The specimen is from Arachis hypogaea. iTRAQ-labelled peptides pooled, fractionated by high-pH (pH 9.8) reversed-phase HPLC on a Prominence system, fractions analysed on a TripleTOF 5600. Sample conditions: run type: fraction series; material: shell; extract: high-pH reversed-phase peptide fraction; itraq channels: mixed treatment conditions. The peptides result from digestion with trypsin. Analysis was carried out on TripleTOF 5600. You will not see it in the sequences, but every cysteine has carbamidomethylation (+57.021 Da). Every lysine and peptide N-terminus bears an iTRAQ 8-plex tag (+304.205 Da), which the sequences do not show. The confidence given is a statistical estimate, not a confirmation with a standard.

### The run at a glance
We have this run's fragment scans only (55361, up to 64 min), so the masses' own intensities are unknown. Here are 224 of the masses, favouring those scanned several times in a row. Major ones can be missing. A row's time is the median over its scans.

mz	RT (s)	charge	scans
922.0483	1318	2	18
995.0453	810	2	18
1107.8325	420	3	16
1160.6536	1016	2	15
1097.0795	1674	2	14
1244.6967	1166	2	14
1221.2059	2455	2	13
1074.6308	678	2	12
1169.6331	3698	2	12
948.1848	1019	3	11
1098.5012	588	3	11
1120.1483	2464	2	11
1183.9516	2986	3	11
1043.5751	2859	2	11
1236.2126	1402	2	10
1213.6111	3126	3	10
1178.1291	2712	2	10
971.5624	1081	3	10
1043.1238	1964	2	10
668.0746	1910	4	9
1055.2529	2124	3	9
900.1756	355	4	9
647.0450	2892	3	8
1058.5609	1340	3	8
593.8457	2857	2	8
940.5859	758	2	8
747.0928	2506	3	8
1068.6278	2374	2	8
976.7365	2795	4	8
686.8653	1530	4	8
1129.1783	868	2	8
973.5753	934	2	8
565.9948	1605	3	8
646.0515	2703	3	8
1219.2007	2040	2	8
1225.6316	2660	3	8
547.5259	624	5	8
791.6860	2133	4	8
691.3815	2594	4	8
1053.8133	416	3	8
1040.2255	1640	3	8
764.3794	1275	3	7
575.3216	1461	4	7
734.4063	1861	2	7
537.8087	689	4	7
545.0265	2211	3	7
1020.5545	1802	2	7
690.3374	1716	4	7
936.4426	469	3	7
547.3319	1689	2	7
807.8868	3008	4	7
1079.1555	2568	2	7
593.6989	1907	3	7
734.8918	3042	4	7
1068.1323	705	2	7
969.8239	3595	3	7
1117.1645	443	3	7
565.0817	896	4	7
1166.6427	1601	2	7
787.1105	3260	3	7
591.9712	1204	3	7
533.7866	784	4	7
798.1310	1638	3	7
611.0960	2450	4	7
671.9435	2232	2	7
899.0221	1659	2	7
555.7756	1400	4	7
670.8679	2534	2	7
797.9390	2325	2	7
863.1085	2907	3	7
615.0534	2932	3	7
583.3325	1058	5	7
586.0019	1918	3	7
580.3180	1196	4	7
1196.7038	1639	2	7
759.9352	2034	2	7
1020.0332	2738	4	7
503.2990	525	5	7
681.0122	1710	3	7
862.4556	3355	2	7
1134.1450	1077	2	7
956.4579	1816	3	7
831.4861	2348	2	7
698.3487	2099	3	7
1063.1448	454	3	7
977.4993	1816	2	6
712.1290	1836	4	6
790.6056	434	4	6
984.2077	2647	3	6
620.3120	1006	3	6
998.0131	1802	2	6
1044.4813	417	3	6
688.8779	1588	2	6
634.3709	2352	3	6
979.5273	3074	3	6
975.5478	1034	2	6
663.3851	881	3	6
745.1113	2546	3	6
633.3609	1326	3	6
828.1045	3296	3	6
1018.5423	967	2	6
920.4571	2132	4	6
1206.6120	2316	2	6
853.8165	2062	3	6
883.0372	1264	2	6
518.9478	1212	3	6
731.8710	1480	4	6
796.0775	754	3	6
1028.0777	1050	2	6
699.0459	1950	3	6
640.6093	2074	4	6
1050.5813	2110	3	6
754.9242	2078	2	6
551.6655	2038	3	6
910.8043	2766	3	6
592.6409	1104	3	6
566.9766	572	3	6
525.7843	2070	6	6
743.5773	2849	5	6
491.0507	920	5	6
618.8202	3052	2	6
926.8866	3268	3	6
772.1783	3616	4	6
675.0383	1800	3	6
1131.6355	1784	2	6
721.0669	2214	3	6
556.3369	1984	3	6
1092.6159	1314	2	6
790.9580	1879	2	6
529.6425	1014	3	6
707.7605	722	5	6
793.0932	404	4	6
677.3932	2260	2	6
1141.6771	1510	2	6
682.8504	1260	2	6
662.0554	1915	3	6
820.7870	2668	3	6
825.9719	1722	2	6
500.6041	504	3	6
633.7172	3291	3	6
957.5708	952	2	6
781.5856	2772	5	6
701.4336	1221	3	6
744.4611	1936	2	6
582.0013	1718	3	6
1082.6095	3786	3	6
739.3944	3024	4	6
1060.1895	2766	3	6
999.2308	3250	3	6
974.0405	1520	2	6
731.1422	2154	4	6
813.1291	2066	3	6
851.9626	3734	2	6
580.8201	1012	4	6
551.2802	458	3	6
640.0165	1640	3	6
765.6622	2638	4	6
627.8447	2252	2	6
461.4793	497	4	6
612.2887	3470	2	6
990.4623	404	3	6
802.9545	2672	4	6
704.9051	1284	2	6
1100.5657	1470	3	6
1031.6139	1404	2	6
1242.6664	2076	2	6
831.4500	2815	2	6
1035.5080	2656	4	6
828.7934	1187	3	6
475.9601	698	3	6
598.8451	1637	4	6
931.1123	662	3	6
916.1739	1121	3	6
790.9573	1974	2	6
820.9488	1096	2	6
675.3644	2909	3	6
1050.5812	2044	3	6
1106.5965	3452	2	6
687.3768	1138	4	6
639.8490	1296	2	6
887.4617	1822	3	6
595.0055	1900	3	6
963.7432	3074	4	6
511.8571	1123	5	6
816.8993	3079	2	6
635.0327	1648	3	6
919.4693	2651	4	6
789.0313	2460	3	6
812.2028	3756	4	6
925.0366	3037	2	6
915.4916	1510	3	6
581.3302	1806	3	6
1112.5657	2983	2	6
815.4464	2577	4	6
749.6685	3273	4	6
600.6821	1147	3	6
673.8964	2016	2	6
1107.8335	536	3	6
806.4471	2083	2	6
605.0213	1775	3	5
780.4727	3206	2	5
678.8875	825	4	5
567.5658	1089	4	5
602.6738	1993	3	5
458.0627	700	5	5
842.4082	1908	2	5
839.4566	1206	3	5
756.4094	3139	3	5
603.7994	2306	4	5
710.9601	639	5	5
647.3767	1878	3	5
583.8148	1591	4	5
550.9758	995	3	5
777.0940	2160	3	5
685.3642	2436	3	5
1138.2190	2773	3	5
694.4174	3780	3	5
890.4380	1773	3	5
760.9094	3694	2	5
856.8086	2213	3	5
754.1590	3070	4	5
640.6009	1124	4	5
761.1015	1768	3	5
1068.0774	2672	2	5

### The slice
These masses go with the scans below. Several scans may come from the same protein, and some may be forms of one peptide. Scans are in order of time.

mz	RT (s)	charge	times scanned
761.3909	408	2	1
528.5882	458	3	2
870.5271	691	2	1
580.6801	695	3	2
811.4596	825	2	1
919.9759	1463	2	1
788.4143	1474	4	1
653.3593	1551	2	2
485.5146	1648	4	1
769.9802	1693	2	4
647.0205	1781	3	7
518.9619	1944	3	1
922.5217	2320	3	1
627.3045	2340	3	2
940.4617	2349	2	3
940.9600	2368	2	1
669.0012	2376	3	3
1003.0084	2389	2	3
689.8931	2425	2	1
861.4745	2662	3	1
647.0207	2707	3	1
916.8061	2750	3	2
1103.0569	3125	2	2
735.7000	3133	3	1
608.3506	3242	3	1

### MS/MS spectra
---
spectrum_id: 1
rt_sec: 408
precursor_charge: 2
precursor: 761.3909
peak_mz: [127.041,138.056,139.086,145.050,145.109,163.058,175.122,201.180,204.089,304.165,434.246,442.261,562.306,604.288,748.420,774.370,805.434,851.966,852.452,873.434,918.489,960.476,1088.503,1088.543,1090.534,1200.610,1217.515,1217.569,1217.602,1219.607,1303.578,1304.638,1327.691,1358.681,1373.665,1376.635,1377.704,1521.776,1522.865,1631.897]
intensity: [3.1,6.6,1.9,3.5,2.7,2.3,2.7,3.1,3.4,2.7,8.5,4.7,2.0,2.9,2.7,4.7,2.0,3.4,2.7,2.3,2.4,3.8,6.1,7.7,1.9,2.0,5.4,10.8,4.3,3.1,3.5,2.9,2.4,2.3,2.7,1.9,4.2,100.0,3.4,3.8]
Assigned peaks: 175.122 y1 +R, 304.165 y2 +E, 774.370 y8, 873.434 y9 +V, 960.476 y10 +S, 1088.543 y12 +GA, 562.306 b3 +EGA, 748.420 b5 +SV, 805.434 b6 +G, 1200.610 b11-H2O, 1521.776 precursor
Candidates:
1. EGASVGIGGGEER (90%)

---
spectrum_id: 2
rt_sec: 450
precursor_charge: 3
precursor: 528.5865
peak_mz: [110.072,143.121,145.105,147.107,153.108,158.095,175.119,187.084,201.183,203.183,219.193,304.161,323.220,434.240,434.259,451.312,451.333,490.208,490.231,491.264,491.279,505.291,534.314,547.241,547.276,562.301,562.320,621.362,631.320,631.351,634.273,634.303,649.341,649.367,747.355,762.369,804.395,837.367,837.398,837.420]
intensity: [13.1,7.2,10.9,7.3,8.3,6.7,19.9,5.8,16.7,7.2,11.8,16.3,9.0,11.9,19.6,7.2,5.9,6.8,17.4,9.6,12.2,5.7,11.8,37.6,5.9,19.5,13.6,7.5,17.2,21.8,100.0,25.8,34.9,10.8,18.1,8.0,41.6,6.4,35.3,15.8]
Assigned peaks: 175.119 y1 +R, 304.161 y2 +E, 490.231 y4 +GE, 547.241 y5 +G, 634.273 y6 +S, 747.355 y7 +I, 804.395 y8 +G, 434.259 b1 +E, 491.279 b2 +G, 562.320 b3 +A, 649.341 b4 +S, 837.398 b6 +MG, 158.095 y1-NH3, 762.369 b5-H2O, 534.314 a3
Candidates:
1. EGASMGISGGEER (99%)

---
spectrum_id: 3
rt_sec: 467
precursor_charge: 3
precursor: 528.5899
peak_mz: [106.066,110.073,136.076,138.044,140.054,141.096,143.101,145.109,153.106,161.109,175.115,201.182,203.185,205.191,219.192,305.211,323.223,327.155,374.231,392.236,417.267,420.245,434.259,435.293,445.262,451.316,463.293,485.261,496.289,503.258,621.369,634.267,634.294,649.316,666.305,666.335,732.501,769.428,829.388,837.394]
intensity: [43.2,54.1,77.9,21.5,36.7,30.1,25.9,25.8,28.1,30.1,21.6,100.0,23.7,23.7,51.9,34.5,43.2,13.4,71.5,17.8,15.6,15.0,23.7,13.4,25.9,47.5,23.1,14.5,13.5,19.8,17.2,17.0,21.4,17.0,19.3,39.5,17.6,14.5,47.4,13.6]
The same precursor as scan 2 and at about the same time. Recurring here: that scan's b1, b6 and y6.
Assigned peaks: 634.267 y6, 434.259 b1 +E, 837.394 b6, 305.211 tag ion
Candidates:
1. EGASMGISGGEER (90%)

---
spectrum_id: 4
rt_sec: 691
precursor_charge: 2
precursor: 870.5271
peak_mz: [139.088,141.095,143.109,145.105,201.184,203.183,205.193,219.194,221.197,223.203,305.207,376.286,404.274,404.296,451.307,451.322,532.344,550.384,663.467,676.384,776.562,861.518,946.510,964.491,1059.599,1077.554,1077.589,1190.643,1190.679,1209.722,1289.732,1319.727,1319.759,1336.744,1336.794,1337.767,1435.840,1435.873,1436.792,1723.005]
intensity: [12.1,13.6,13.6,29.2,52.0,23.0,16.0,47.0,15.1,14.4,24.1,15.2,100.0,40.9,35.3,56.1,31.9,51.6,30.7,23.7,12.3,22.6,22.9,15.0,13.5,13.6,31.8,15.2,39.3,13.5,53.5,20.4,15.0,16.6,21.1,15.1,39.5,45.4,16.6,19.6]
Assigned peaks: 451.322 y1 +K, 550.384 y2 +V, 663.467 y3 +I, 776.562 y4 +I, 1336.794 y11, 404.274 b1 +V, 532.344 b2 +Q, 676.384 b4 +GS, 964.491 b8, 1077.589 b9 +I, 1190.679 b10 +I, 1289.732 b11 +V, 1319.759 y11-NH3, 376.286 a1, 861.518 precursor-H2O 2+
Candidates:
1. VQGSGSGSIIVK (99%)

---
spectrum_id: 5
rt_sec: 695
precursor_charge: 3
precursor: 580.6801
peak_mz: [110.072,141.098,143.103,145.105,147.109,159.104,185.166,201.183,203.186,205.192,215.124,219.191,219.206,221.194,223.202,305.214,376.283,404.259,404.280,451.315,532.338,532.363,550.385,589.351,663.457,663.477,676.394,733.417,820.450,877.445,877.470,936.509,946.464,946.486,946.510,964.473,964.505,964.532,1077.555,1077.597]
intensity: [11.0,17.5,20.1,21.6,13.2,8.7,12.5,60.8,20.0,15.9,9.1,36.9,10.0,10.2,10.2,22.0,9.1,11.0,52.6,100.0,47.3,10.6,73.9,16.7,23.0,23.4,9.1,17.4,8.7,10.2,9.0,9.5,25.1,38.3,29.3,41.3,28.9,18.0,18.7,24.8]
Same neutral mass as scan 4, in a different charge state and at about the same time. The peaks in common include that scan's b1, b2, b4, b8, b9, y1, y2 and y3.
Assigned peaks: 451.315 y1 +K, 550.385 y2 +V, 663.477 y3 +I, 404.280 b1 +V, 532.338 b2 +Q, 589.351 b3 +G, 676.394 b4 +S, 733.417 b5 +G, 820.450 b6 +S, 877.470 b7 +G, 964.505 b8 +S, 1077.597 b9 +I, 946.486 b8-H2O, 376.283 a1, 936.509 a8, 305.214 tag ion
Candidates:
1. VQGSGSGSIIVK (99%)

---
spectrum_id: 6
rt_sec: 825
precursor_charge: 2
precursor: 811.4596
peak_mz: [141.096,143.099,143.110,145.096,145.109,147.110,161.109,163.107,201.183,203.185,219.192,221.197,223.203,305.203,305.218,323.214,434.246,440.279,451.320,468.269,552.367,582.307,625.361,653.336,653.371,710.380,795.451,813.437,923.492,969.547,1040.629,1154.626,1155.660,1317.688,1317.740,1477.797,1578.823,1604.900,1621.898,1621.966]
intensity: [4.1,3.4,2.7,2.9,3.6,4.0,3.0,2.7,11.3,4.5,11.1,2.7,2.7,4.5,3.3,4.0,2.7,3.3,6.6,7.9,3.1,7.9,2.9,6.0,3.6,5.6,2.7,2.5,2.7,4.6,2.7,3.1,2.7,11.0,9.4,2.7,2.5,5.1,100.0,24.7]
Assigned peaks: 451.320 y1 +K, 552.367 y2 +T, 1154.626 y8, 468.269 b1 +Y, 582.307 b2 +N, 710.380 b4 +AG, 923.492 b6 +VN, 795.451 y4-H2O, 440.279 a1, 625.361 a3
Candidates:
1. YNAGVNFTK (99%)

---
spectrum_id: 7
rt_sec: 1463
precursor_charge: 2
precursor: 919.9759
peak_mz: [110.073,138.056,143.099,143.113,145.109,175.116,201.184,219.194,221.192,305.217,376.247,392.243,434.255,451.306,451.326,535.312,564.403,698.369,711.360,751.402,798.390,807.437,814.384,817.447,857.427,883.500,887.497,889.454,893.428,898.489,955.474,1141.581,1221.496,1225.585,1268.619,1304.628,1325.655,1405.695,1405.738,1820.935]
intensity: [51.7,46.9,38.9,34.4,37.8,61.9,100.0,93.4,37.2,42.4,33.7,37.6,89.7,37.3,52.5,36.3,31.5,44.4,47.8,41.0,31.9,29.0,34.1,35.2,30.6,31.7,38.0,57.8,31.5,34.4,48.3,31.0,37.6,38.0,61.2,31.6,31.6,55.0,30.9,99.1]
Assigned peaks: 175.116 y1 +R, 898.489 y8, 1141.581 y10 +WG, 1304.628 y11 +Y, 1405.695 y12 +T, 434.255 b1 +E, 535.312 b2 +T, 698.369 b3 +Y, 1268.619 b8, 305.217 tag ion
Candidates:
1. ETYWGNVNPIGER (99%)

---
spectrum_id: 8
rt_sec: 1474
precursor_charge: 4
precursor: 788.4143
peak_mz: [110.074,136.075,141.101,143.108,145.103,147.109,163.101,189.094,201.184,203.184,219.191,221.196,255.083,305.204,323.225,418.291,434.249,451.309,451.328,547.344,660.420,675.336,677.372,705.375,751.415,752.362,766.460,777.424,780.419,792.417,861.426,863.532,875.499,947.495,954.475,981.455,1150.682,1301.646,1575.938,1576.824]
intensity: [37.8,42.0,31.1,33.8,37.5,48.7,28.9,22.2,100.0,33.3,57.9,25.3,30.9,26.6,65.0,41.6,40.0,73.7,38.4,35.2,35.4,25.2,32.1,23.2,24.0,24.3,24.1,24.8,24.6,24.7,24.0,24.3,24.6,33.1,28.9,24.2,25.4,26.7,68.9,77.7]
Assigned peaks: -
Candidates: no reliable match

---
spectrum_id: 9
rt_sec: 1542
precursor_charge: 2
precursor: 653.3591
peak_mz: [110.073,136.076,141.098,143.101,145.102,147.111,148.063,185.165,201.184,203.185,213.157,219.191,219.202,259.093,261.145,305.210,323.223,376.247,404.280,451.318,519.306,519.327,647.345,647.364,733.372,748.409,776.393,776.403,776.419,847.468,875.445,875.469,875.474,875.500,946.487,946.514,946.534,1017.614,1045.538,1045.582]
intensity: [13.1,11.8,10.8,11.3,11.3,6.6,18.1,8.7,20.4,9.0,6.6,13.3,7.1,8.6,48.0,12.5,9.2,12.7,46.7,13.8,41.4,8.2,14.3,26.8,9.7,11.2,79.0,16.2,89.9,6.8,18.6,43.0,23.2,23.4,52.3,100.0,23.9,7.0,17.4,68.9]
Assigned peaks: 148.063 y1 +E, 261.145 y2 +L, 404.280 b1 +V, 519.306 b2 +D, 647.364 b3 +Q, 776.403 b4 +E, 875.474 b5 +V, 946.514 b6 +A, 1045.582 b7 +V, 748.409 a4, 305.210 tag ion
Candidates:
1. VDQEVAVLE (99%)

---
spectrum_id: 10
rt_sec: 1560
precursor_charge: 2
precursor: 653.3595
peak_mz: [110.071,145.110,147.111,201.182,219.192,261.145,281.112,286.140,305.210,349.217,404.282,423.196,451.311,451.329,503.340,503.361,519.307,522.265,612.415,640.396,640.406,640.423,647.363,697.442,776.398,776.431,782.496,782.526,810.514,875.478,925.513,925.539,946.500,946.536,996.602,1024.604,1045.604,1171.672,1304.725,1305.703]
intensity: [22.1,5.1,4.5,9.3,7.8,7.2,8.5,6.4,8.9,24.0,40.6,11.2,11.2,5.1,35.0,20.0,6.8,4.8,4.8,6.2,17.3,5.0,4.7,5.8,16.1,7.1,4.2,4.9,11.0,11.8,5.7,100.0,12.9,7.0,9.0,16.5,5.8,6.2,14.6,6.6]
Same precursor as scan 9 and at about the same time. Recurring here: scan 9's b1, b2, b3, b4, b5, b6, b7 and y2.
Assigned peaks: 261.145 y2 +LE, 404.282 b1 +V, 519.307 b2 +D, 647.363 b3 +Q, 776.398 b4 +E, 875.478 b5 +V, 946.500 b6 +A, 1045.604 b7 +V, 305.210 tag ion
Candidates:
1. VDQEVAVLE (99%)

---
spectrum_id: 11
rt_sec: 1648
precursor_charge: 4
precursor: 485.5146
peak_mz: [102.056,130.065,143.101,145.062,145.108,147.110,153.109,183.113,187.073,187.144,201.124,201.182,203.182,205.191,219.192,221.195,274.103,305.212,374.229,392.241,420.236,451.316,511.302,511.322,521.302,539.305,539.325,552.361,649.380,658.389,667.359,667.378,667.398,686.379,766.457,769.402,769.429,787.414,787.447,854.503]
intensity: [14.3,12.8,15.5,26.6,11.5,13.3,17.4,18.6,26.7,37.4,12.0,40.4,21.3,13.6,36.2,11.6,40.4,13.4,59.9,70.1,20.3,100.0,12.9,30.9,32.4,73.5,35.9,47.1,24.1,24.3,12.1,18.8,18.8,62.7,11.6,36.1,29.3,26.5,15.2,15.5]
Assigned peaks: 451.316 y1 +K, 552.361 y2 +T, 667.398 y3 +D, 766.457 y4 +V, 392.241 b1 +S, 539.305 b2 +F, 686.379 b3 +F, 787.414 b4 +T, 649.380 y3-H2O, 521.302 b2-H2O, 769.429 b4-H2O, 511.322 a2, 658.389 a3, 183.113 internal IS-H2O, 201.124 internal IS, 274.103 internal SGE, 102.056 immonium E, 305.212 tag ion
Candidates:
1. SFFTISGEVDTK (99%)

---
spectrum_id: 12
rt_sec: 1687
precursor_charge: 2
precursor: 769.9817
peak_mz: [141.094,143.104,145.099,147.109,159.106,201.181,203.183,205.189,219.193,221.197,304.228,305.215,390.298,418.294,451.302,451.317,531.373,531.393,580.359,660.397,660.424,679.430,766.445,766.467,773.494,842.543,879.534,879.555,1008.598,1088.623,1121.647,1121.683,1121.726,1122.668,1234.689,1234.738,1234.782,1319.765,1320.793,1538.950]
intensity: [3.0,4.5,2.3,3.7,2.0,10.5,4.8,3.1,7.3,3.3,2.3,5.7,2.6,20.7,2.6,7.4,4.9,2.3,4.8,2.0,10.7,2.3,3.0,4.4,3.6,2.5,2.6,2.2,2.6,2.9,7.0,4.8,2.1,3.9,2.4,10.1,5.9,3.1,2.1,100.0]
Assigned peaks: 451.317 y1 +K, 580.359 y2 +E, 679.430 y3 +V, 766.467 y4 +S, 879.555 y5 +L, 1008.598 y6 +E, 1121.683 y7 +L, 418.294 b1 +I, 531.373 b2 +L, 660.424 b3 +E, 773.494 b4 +L, 842.543 b5-H2O, 390.298 a1, 305.215 tag ion
Candidates:
1. ILELSVEK (99%)

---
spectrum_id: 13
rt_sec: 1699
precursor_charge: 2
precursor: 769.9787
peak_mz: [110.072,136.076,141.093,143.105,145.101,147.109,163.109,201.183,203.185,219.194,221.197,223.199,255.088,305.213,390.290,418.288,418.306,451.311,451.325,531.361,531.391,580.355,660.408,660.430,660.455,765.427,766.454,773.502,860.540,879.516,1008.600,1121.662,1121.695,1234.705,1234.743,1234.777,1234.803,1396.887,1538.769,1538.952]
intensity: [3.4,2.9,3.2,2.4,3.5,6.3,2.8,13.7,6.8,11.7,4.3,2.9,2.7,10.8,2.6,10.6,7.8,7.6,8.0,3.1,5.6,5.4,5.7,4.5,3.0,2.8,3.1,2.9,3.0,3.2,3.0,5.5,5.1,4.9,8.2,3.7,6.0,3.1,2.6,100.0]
The same precursor as scan 12 and at about the same time. Recurring here: that scan's b3, b4, y1, y2, y4, y6 and y7.
Assigned peaks: 451.325 y1 +K, 580.355 y2 +E, 766.454 y4 +SV, 1008.600 y6 +EL, 1121.662 y7 +L, 531.391 b2 +IL, 660.430 b3 +E, 773.502 b4 +L, 860.540 b5 +S, 305.213 tag ion
Candidates:
1. ILELSVEK (90%)

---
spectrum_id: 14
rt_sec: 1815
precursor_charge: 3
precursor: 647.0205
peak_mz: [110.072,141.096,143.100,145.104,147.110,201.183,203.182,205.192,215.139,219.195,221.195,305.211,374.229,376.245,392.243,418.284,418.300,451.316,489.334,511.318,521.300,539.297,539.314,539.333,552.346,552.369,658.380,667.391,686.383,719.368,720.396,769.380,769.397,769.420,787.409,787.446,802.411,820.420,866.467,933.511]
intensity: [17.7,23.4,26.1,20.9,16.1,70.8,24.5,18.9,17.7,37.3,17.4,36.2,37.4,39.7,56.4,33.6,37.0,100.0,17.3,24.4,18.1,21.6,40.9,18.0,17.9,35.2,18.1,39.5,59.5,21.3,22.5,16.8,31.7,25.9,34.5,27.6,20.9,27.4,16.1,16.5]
The same neutral mass as scan 11, at another charge, but 3 min later. The peaks in common include scan 11's b1, b2, b3, y1, y2 and y3.
Assigned peaks: 451.316 y1 +K, 552.369 y2 +T, 667.391 y3 +D, 392.243 b1 +S, 539.314 b2 +F, 686.383 b3 +F, 521.300 b2-H2O, 769.420 b4-H2O, 511.318 a2, 658.380 a3, 305.211 tag ion
Candidates:
1. SFFTISGEVDTK (99%)

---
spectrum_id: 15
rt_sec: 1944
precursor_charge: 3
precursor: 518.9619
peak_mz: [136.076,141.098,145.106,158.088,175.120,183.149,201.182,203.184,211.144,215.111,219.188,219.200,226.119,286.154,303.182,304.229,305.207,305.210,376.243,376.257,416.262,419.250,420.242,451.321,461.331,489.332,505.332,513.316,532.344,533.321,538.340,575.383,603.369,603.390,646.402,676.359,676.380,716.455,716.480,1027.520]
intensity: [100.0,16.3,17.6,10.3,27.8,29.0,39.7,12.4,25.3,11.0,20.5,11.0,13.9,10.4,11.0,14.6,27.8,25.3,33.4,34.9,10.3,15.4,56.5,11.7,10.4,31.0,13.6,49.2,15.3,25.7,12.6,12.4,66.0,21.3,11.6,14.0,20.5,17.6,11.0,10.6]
Assigned peaks: 175.120 y1 +R, 303.182 y3 +AG, 416.262 y4 +L, 513.316 y5 +P, 676.380 y6 +Y, 376.243 b1 +A, 489.332 b2 +L, 603.369 b3 +N, 716.455 b4 +L, 215.111 y2-NH3, 286.154 y3-NH3, 461.331 a2, 575.383 a3, 183.149 internal PL-CO, 211.144 internal PL, 136.076 immonium Y
Candidates:
1. ALNLYYPLAGR (99%)

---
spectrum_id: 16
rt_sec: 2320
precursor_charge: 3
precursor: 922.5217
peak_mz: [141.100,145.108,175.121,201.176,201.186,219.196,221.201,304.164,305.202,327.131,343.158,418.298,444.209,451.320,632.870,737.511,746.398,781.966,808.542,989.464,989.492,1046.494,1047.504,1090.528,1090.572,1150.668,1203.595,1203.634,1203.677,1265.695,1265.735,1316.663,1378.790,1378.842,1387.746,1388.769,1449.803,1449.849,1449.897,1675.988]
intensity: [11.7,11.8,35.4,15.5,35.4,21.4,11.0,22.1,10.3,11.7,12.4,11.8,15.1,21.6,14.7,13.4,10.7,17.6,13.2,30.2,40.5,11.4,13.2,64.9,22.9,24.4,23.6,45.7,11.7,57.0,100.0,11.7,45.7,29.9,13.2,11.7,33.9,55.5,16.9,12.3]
Assigned peaks: 175.121 y1 +R, 304.164 y2 +E, 746.398 y6, 989.492 y9 +GGE, 1090.528 y10 +T, 1203.634 y11 +L, 1387.746 y13 +AI, 737.511 b1 +K, 808.542 b2 +A, 1265.735 b6, 1378.790 b7 +L, 1449.849 b8 +A, 781.966 b9 2+ +I, 1675.988 b10 +L, 343.158 internal NLD
Candidates:
1. KANLDDLAILTGGEVITEER (99%)

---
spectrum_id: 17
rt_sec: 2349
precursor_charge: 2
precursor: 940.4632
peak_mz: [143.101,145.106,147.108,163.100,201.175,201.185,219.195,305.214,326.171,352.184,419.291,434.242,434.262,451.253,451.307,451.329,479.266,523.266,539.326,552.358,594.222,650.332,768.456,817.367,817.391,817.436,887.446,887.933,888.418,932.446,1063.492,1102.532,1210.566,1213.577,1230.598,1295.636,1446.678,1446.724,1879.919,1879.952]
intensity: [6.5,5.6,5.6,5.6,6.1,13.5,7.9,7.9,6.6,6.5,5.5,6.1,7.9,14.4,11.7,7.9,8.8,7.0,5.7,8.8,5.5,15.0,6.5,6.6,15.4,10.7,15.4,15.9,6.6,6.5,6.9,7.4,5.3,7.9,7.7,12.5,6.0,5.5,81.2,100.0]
Assigned peaks: 523.266 y4, 817.391 y6 +FF, 932.446 y7 +D, 1102.532 y9 +GI, 1230.598 y10 +Q, 1446.678 y12 +TD, 434.262 b1 +E, 650.332 b3 +TD, 1210.566 b8, 1213.577 y10-NH3, 1879.919 precursor, 305.214 tag ion
Candidates:
1. ETDQGIDFFFSNR (99%)

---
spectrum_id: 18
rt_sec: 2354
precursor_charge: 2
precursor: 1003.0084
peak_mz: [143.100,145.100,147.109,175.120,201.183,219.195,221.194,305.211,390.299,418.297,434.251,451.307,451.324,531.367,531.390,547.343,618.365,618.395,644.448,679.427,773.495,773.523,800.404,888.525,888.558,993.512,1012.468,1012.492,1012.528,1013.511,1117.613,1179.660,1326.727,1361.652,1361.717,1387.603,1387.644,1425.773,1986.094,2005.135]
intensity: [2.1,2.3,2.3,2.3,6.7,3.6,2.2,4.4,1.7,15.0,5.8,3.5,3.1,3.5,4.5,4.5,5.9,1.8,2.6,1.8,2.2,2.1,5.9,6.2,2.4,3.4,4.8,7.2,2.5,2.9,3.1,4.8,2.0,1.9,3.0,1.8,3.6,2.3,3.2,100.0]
Assigned peaks: 175.120 y1 +R, 800.404 y5, 1012.492 y7 +PD, 1387.644 y10 +PYD, 434.251 b1 +E, 547.343 b2 +L, 618.365 b3 +A, 993.512 b6 +PYD, 305.211 tag ion
Candidates:
1. ELAPYDPDWYYIR (99%)

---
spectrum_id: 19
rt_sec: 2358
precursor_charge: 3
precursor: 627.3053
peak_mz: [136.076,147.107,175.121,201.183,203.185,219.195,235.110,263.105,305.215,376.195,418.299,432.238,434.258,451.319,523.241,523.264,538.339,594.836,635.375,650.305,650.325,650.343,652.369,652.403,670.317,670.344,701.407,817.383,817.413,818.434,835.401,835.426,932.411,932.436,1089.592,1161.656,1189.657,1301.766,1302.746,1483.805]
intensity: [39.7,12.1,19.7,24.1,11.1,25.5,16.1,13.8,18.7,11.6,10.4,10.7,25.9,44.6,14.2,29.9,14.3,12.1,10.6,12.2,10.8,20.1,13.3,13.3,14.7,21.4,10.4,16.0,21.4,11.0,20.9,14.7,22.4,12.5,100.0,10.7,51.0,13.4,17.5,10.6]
The same neutral mass as scan 17, in a different charge state and at about the same time. The peaks in common include scan 17's b1, b3, y4 and y7.
Assigned peaks: 175.121 y1 +R, 376.195 y3 +SN, 523.264 y4 +F, 670.344 y5 +F, 817.413 y6 +F, 932.436 y7 +D, 434.258 b1 +E, 650.325 b3 +TD, 835.401 b5 +QG, 305.215 tag ion
Candidates:
1. ETDQGIDFFFSNR (99%)

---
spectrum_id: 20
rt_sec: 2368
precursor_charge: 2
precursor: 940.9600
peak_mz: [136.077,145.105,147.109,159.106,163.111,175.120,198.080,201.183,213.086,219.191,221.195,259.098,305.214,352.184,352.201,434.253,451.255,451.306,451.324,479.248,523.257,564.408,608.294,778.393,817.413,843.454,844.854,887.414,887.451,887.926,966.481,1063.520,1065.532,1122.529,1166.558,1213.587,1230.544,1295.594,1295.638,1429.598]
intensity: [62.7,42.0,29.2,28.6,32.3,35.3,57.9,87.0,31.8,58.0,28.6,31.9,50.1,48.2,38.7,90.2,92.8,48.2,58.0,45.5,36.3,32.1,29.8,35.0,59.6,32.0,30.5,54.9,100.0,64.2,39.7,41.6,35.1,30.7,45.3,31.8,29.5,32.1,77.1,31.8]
Assigned peaks: 175.120 y1 +R, 523.257 y4 +FSN, 817.413 y6 +FF, 434.253 b1 +E, 778.393 b4 +TDQ, 1063.520 b7 +GID, 1213.587 y10-NH3, 305.214 tag ion
Candidates:
1. ETDQGIDFFFSNR isolated at M+1 (75%)
2. none of these (25%)

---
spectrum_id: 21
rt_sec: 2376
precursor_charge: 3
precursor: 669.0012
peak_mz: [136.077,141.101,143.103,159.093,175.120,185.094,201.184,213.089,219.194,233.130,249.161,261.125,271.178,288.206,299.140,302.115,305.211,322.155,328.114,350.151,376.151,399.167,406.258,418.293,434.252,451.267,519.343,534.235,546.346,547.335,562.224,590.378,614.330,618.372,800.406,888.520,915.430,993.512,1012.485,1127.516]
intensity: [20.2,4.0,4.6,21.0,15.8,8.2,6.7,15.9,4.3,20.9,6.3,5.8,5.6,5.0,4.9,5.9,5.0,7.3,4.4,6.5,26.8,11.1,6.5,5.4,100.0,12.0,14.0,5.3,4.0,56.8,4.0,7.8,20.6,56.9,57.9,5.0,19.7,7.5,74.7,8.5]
The same neutral mass as scan 18, in a different charge state and at about the same time. Recurring here: scan 18's b1, b2, b3, b6, y1, y5 and y7.
Assigned peaks: 175.120 y1 +R, 288.206 y2 +I, 451.267 y3 +Y, 614.330 y4 +Y, 800.406 y5 +W, 915.430 y6 +D, 1012.485 y7 +P, 1127.516 y8 +D, 434.252 b1 +E, 547.335 b2 +L, 618.372 b3 +A, 993.512 b6 +PYD, 271.178 y2-NH3, 406.258 a1, 519.343 a2, 590.378 a3, 261.125 internal PY, 322.155 internal WY-CO, 328.114 internal DPD, 350.151 internal WY, 376.151 internal PYD, 399.167 internal PDW, 562.224 internal PDWY, 136.077 immonium Y, 159.093 immonium W, 305.211 tag ion
Candidates:
1. ELAPYDPDWYYIR (99%)

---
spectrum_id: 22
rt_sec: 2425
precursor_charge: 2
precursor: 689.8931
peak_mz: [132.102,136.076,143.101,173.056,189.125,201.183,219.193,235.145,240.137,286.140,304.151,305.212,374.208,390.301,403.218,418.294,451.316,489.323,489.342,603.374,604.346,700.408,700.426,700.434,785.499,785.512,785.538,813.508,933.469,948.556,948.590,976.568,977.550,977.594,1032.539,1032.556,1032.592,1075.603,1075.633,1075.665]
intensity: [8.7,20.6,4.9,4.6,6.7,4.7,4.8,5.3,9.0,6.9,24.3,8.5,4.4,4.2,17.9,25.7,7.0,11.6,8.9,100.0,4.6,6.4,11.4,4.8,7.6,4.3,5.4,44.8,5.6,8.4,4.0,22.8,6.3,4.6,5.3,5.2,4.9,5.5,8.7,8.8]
Assigned peaks: 132.102 y1 +I, 189.125 y2 +G, 304.151 y3 +N[Deamidated], 403.218 y4 +V, 418.294 b1 +I, 489.342 b2 +A, 603.374 b3 +N, 700.426 b4 +P, 813.508 b5 +L, 976.568 b6 +Y, 1075.633 b7 +V, 286.140 y3-H2O, 390.301 a1, 785.512 a5, 173.056 internal N[Deamidated]G, 374.208 internal PLY, 136.076 immonium Y, 305.212 tag ion
Candidates:
1. IANPLYVN[Deamidated]GI (98%)

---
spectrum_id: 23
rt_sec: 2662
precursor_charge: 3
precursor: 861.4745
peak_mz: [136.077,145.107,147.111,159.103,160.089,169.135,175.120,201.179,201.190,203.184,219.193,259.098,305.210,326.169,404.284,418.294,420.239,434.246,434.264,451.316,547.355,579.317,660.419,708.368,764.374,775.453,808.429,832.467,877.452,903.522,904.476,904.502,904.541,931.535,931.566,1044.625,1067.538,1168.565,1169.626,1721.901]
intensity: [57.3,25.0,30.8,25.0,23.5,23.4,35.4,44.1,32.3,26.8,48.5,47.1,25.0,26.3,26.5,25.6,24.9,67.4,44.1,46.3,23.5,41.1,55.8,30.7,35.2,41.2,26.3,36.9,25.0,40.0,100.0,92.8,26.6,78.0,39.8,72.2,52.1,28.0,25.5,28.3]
Assigned peaks: 175.120 y1 +R, 579.317 y4 +YIQ, 708.368 y5 +E, 904.502 y7 +PV, 1067.538 y8 +Y, 904.476 y15 2+, 434.264 b1 +E, 660.419 b3 +IL, 775.453 b4 +N[Deamidated], 832.467 b5 +G, 931.535 b6 +V, 1044.625 b7 +I, 326.169 internal PVE, 136.077 immonium Y, 305.210 tag ion
Candidates:
1. EILN[Deamidated]GVILEQTYPVEYIQR (99%)

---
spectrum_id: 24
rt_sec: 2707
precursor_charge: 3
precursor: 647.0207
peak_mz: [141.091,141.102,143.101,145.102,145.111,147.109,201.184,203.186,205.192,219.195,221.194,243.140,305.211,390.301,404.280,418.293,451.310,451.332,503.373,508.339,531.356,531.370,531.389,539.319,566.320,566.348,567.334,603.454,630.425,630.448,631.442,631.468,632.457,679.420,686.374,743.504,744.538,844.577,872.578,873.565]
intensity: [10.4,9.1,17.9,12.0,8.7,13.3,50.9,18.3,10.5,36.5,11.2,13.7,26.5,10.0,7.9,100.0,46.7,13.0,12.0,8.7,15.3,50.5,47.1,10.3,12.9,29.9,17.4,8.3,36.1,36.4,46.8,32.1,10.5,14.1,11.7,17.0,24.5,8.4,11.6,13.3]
Assigned peaks: -
Candidates: unknown

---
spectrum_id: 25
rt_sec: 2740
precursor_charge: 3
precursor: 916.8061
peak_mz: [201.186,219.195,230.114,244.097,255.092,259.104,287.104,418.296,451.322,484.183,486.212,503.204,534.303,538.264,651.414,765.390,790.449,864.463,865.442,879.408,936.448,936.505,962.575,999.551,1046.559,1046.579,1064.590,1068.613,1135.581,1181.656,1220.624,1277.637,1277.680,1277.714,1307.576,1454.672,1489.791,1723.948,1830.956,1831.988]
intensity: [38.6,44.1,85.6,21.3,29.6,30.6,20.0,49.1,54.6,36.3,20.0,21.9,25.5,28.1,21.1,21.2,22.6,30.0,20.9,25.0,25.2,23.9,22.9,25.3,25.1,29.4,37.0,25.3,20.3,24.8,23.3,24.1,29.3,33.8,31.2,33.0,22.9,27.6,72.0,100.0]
Assigned peaks: 451.322 y1 +K, 865.442 y12 2+, 418.296 b1 +I
Candidates:
1. IDNAIGMGTLCTHAFYDLK (30%)
2. ERTVNALDIDERNHEYTVNR (15%)
3. none of these (55%)
The evidence is split between these peptides.

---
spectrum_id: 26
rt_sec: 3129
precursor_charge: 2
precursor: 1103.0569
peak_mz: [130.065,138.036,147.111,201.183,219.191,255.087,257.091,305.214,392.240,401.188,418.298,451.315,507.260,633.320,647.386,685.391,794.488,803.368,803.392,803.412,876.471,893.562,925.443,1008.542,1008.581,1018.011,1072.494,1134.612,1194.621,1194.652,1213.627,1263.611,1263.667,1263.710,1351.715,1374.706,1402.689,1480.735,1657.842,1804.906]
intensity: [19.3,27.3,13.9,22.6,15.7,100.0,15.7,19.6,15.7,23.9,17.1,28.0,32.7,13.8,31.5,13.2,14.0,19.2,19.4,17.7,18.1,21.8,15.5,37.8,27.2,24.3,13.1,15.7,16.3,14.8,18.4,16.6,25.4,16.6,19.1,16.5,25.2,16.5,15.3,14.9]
Assigned peaks: 876.471 y8, 1480.735 y13, 392.240 b1 +S, 925.443 b6, 1263.611 y11-NH3, 305.214 tag ion
Candidates:
1. SDFAEAFQEATEISSLR (90%)

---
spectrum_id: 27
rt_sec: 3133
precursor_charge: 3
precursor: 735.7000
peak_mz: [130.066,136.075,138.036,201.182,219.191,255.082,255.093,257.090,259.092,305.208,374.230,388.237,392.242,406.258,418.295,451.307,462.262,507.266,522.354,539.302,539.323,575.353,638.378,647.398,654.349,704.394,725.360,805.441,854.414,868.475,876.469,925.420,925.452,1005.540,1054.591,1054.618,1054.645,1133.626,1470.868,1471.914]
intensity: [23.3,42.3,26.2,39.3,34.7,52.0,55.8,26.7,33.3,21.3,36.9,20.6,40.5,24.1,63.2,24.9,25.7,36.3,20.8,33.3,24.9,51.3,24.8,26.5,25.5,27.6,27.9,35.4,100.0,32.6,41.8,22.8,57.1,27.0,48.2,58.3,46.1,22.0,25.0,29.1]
Same neutral mass as scan 26, in a different charge state and at about the same time. Recurring here: scan 26's b1, b6 and y8.
Assigned peaks: 462.262 y4, 575.353 y5 +I, 704.394 y6 +E, 805.441 y7 +T, 876.469 y8 +A, 1005.540 y9 +E, 392.242 b1 +S, 507.266 b2 +D, 654.349 b3 +F, 725.360 b4 +A, 854.414 b5 +E, 925.452 b6 +A
Candidates:
1. SDFAEAFQEATEISSLR (99%)

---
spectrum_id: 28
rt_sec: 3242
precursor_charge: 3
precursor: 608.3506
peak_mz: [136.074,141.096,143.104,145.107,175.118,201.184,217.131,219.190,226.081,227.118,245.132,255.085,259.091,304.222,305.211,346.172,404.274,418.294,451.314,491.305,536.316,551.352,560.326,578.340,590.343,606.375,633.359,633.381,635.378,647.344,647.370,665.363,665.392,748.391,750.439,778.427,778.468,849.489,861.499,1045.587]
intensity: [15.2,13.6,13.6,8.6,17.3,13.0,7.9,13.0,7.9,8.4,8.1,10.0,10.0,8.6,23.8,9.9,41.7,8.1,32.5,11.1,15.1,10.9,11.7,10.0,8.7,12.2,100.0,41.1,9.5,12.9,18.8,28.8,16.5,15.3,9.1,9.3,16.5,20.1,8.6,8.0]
Assigned peaks: 175.118 y1 +R, 536.316 y4 +FTL, 633.381 y5 +P, 748.391 y6 +D, 861.499 y7 +L, 1045.587 y9 +AL, 404.274 b1 +V, 491.305 b2 +S, 578.340 b3 +S, 665.363 b4 +S, 778.468 b5 +I, 849.489 b6 +A, 560.326 b3-H2O, 647.370 b4-H2O, 346.172 internal PFT, 305.211 tag ion
Candidates:
1. VSSSIALLDPFTLR (99%)

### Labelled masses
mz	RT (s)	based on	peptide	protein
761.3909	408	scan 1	EGASVGIGGGEER	PWWP domain-containing protein (A0A445D3X3)
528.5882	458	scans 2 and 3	EGASMGISGGEER	a variant or close relative of PWWP domain-containing protein (A0A445D3X3)
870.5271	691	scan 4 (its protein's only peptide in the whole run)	VQGSGSGSIIVK	Enoyl reductase (ER) domain-containing protein (A0A445D9V6) (rests on one peptide)
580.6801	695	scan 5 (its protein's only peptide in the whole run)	VQGSGSGSIIVK	Enoyl reductase (ER) domain-containing protein (A0A445D9V6) (rests on one peptide)
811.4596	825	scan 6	YNAGVNFTK	Mitochondrial outer membrane protein porin (A0A445B3G3)
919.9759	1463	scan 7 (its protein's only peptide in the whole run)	ETYWGNVNPIGER	UDP-glucuronate decarboxylase (A0A444YMX1) (rests on one peptide)
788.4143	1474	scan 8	unassigned	-
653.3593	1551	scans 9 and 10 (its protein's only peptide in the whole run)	VDQEVAVLE	Serine/threonine-protein phosphatase 6 regulatory subunit (A0A444Y7X4) (rests on one peptide)
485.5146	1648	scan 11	SFFTISGEVDTK	Mitochondrial outer membrane protein porin (A0A445B3G3)
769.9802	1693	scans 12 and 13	ILELSVEK	Chaperonin CPN60-like 2 (A0A444XD96)
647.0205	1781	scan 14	SFFTISGEVDTK	Mitochondrial outer membrane protein porin (A0A445B3G3)
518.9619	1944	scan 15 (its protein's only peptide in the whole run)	ALNLYYPLAGR	Spermidine hydroxycinnamoyl transferase (A0A444YRA6) (rests on one peptide)
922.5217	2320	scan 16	KANLDDLAILTGGEVITEER	Chaperonin CPN60-like 2 (A0A444XD96)
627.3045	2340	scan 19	ETDQGIDFFFSNR	60S ribosomal export protein NMD3 (A0A444ZVS1)
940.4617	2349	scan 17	ETDQGIDFFFSNR	60S ribosomal export protein NMD3 (A0A444ZVS1)
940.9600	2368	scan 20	ETDQGIDFFFSNR isolated at M+1 (uncertain)	60S ribosomal export protein NMD3 (A0A444ZVS1), if the peptide is right
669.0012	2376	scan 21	ELAPYDPDWYYIR	40S ribosomal protein (A0A445DAE7)
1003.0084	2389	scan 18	ELAPYDPDWYYIR	40S ribosomal protein (A0A445DAE7)
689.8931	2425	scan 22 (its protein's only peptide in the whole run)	IANPLYVN[Deamidated]GI	SelT-like protein (A0A445EAE7) (rests on one peptide)
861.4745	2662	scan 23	EILN[Deamidated]GVILEQTYPVEYIQR	60S ribosomal export protein NMD3 (A0A444ZVS1)
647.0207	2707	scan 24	unassigned	-
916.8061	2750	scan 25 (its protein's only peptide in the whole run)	IDNAIGMGTLCTHAFYDLK (only a guess)	3'-5' exonuclease domain-containing protein (A0A444XK89), if the peptide is right (rests on one peptide)
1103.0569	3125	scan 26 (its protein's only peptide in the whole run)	SDFAEAFQEATEISSLR	Cytochrome P450 (A0A445CKA7) (rests on one peptide)
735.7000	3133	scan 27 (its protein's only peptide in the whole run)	SDFAEAFQEATEISSLR	Cytochrome P450 (A0A445CKA7) (rests on one peptide)
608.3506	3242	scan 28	VSSSIALLDPFTLR	60S ribosomal export protein NMD3 (A0A444ZVS1)

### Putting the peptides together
- Scans 1, 2 and 3: 2 peptides of PWWP domain-containing protein (Ahy_A05g023441, A0A445D3X3) or of its close relatives.
- Scans 6, 11 and 14: 2 peptides of Mitochondrial outer membrane protein porin (Ahy_A10g047731, A0A445B3G3). These scans cover residues 158-166 and 249-260 of its 276 residues.
- Scans 12, 13 and 16: 2 peptides of Chaperonin CPN60-like 2 (Ahy_B09g095227, A0A444XD96). These scans cover residues 266-273 and 316-335 of its 574 residues.
- Scans 17, 19, 23 and 28: 3 peptides of 60S ribosomal export protein NMD3 (Ahy_B03g062945, A0A444ZVS1). These scans cover residues 213-231, 285-297 and 372-385 of its 603 residues. Scan 20 may belong here too.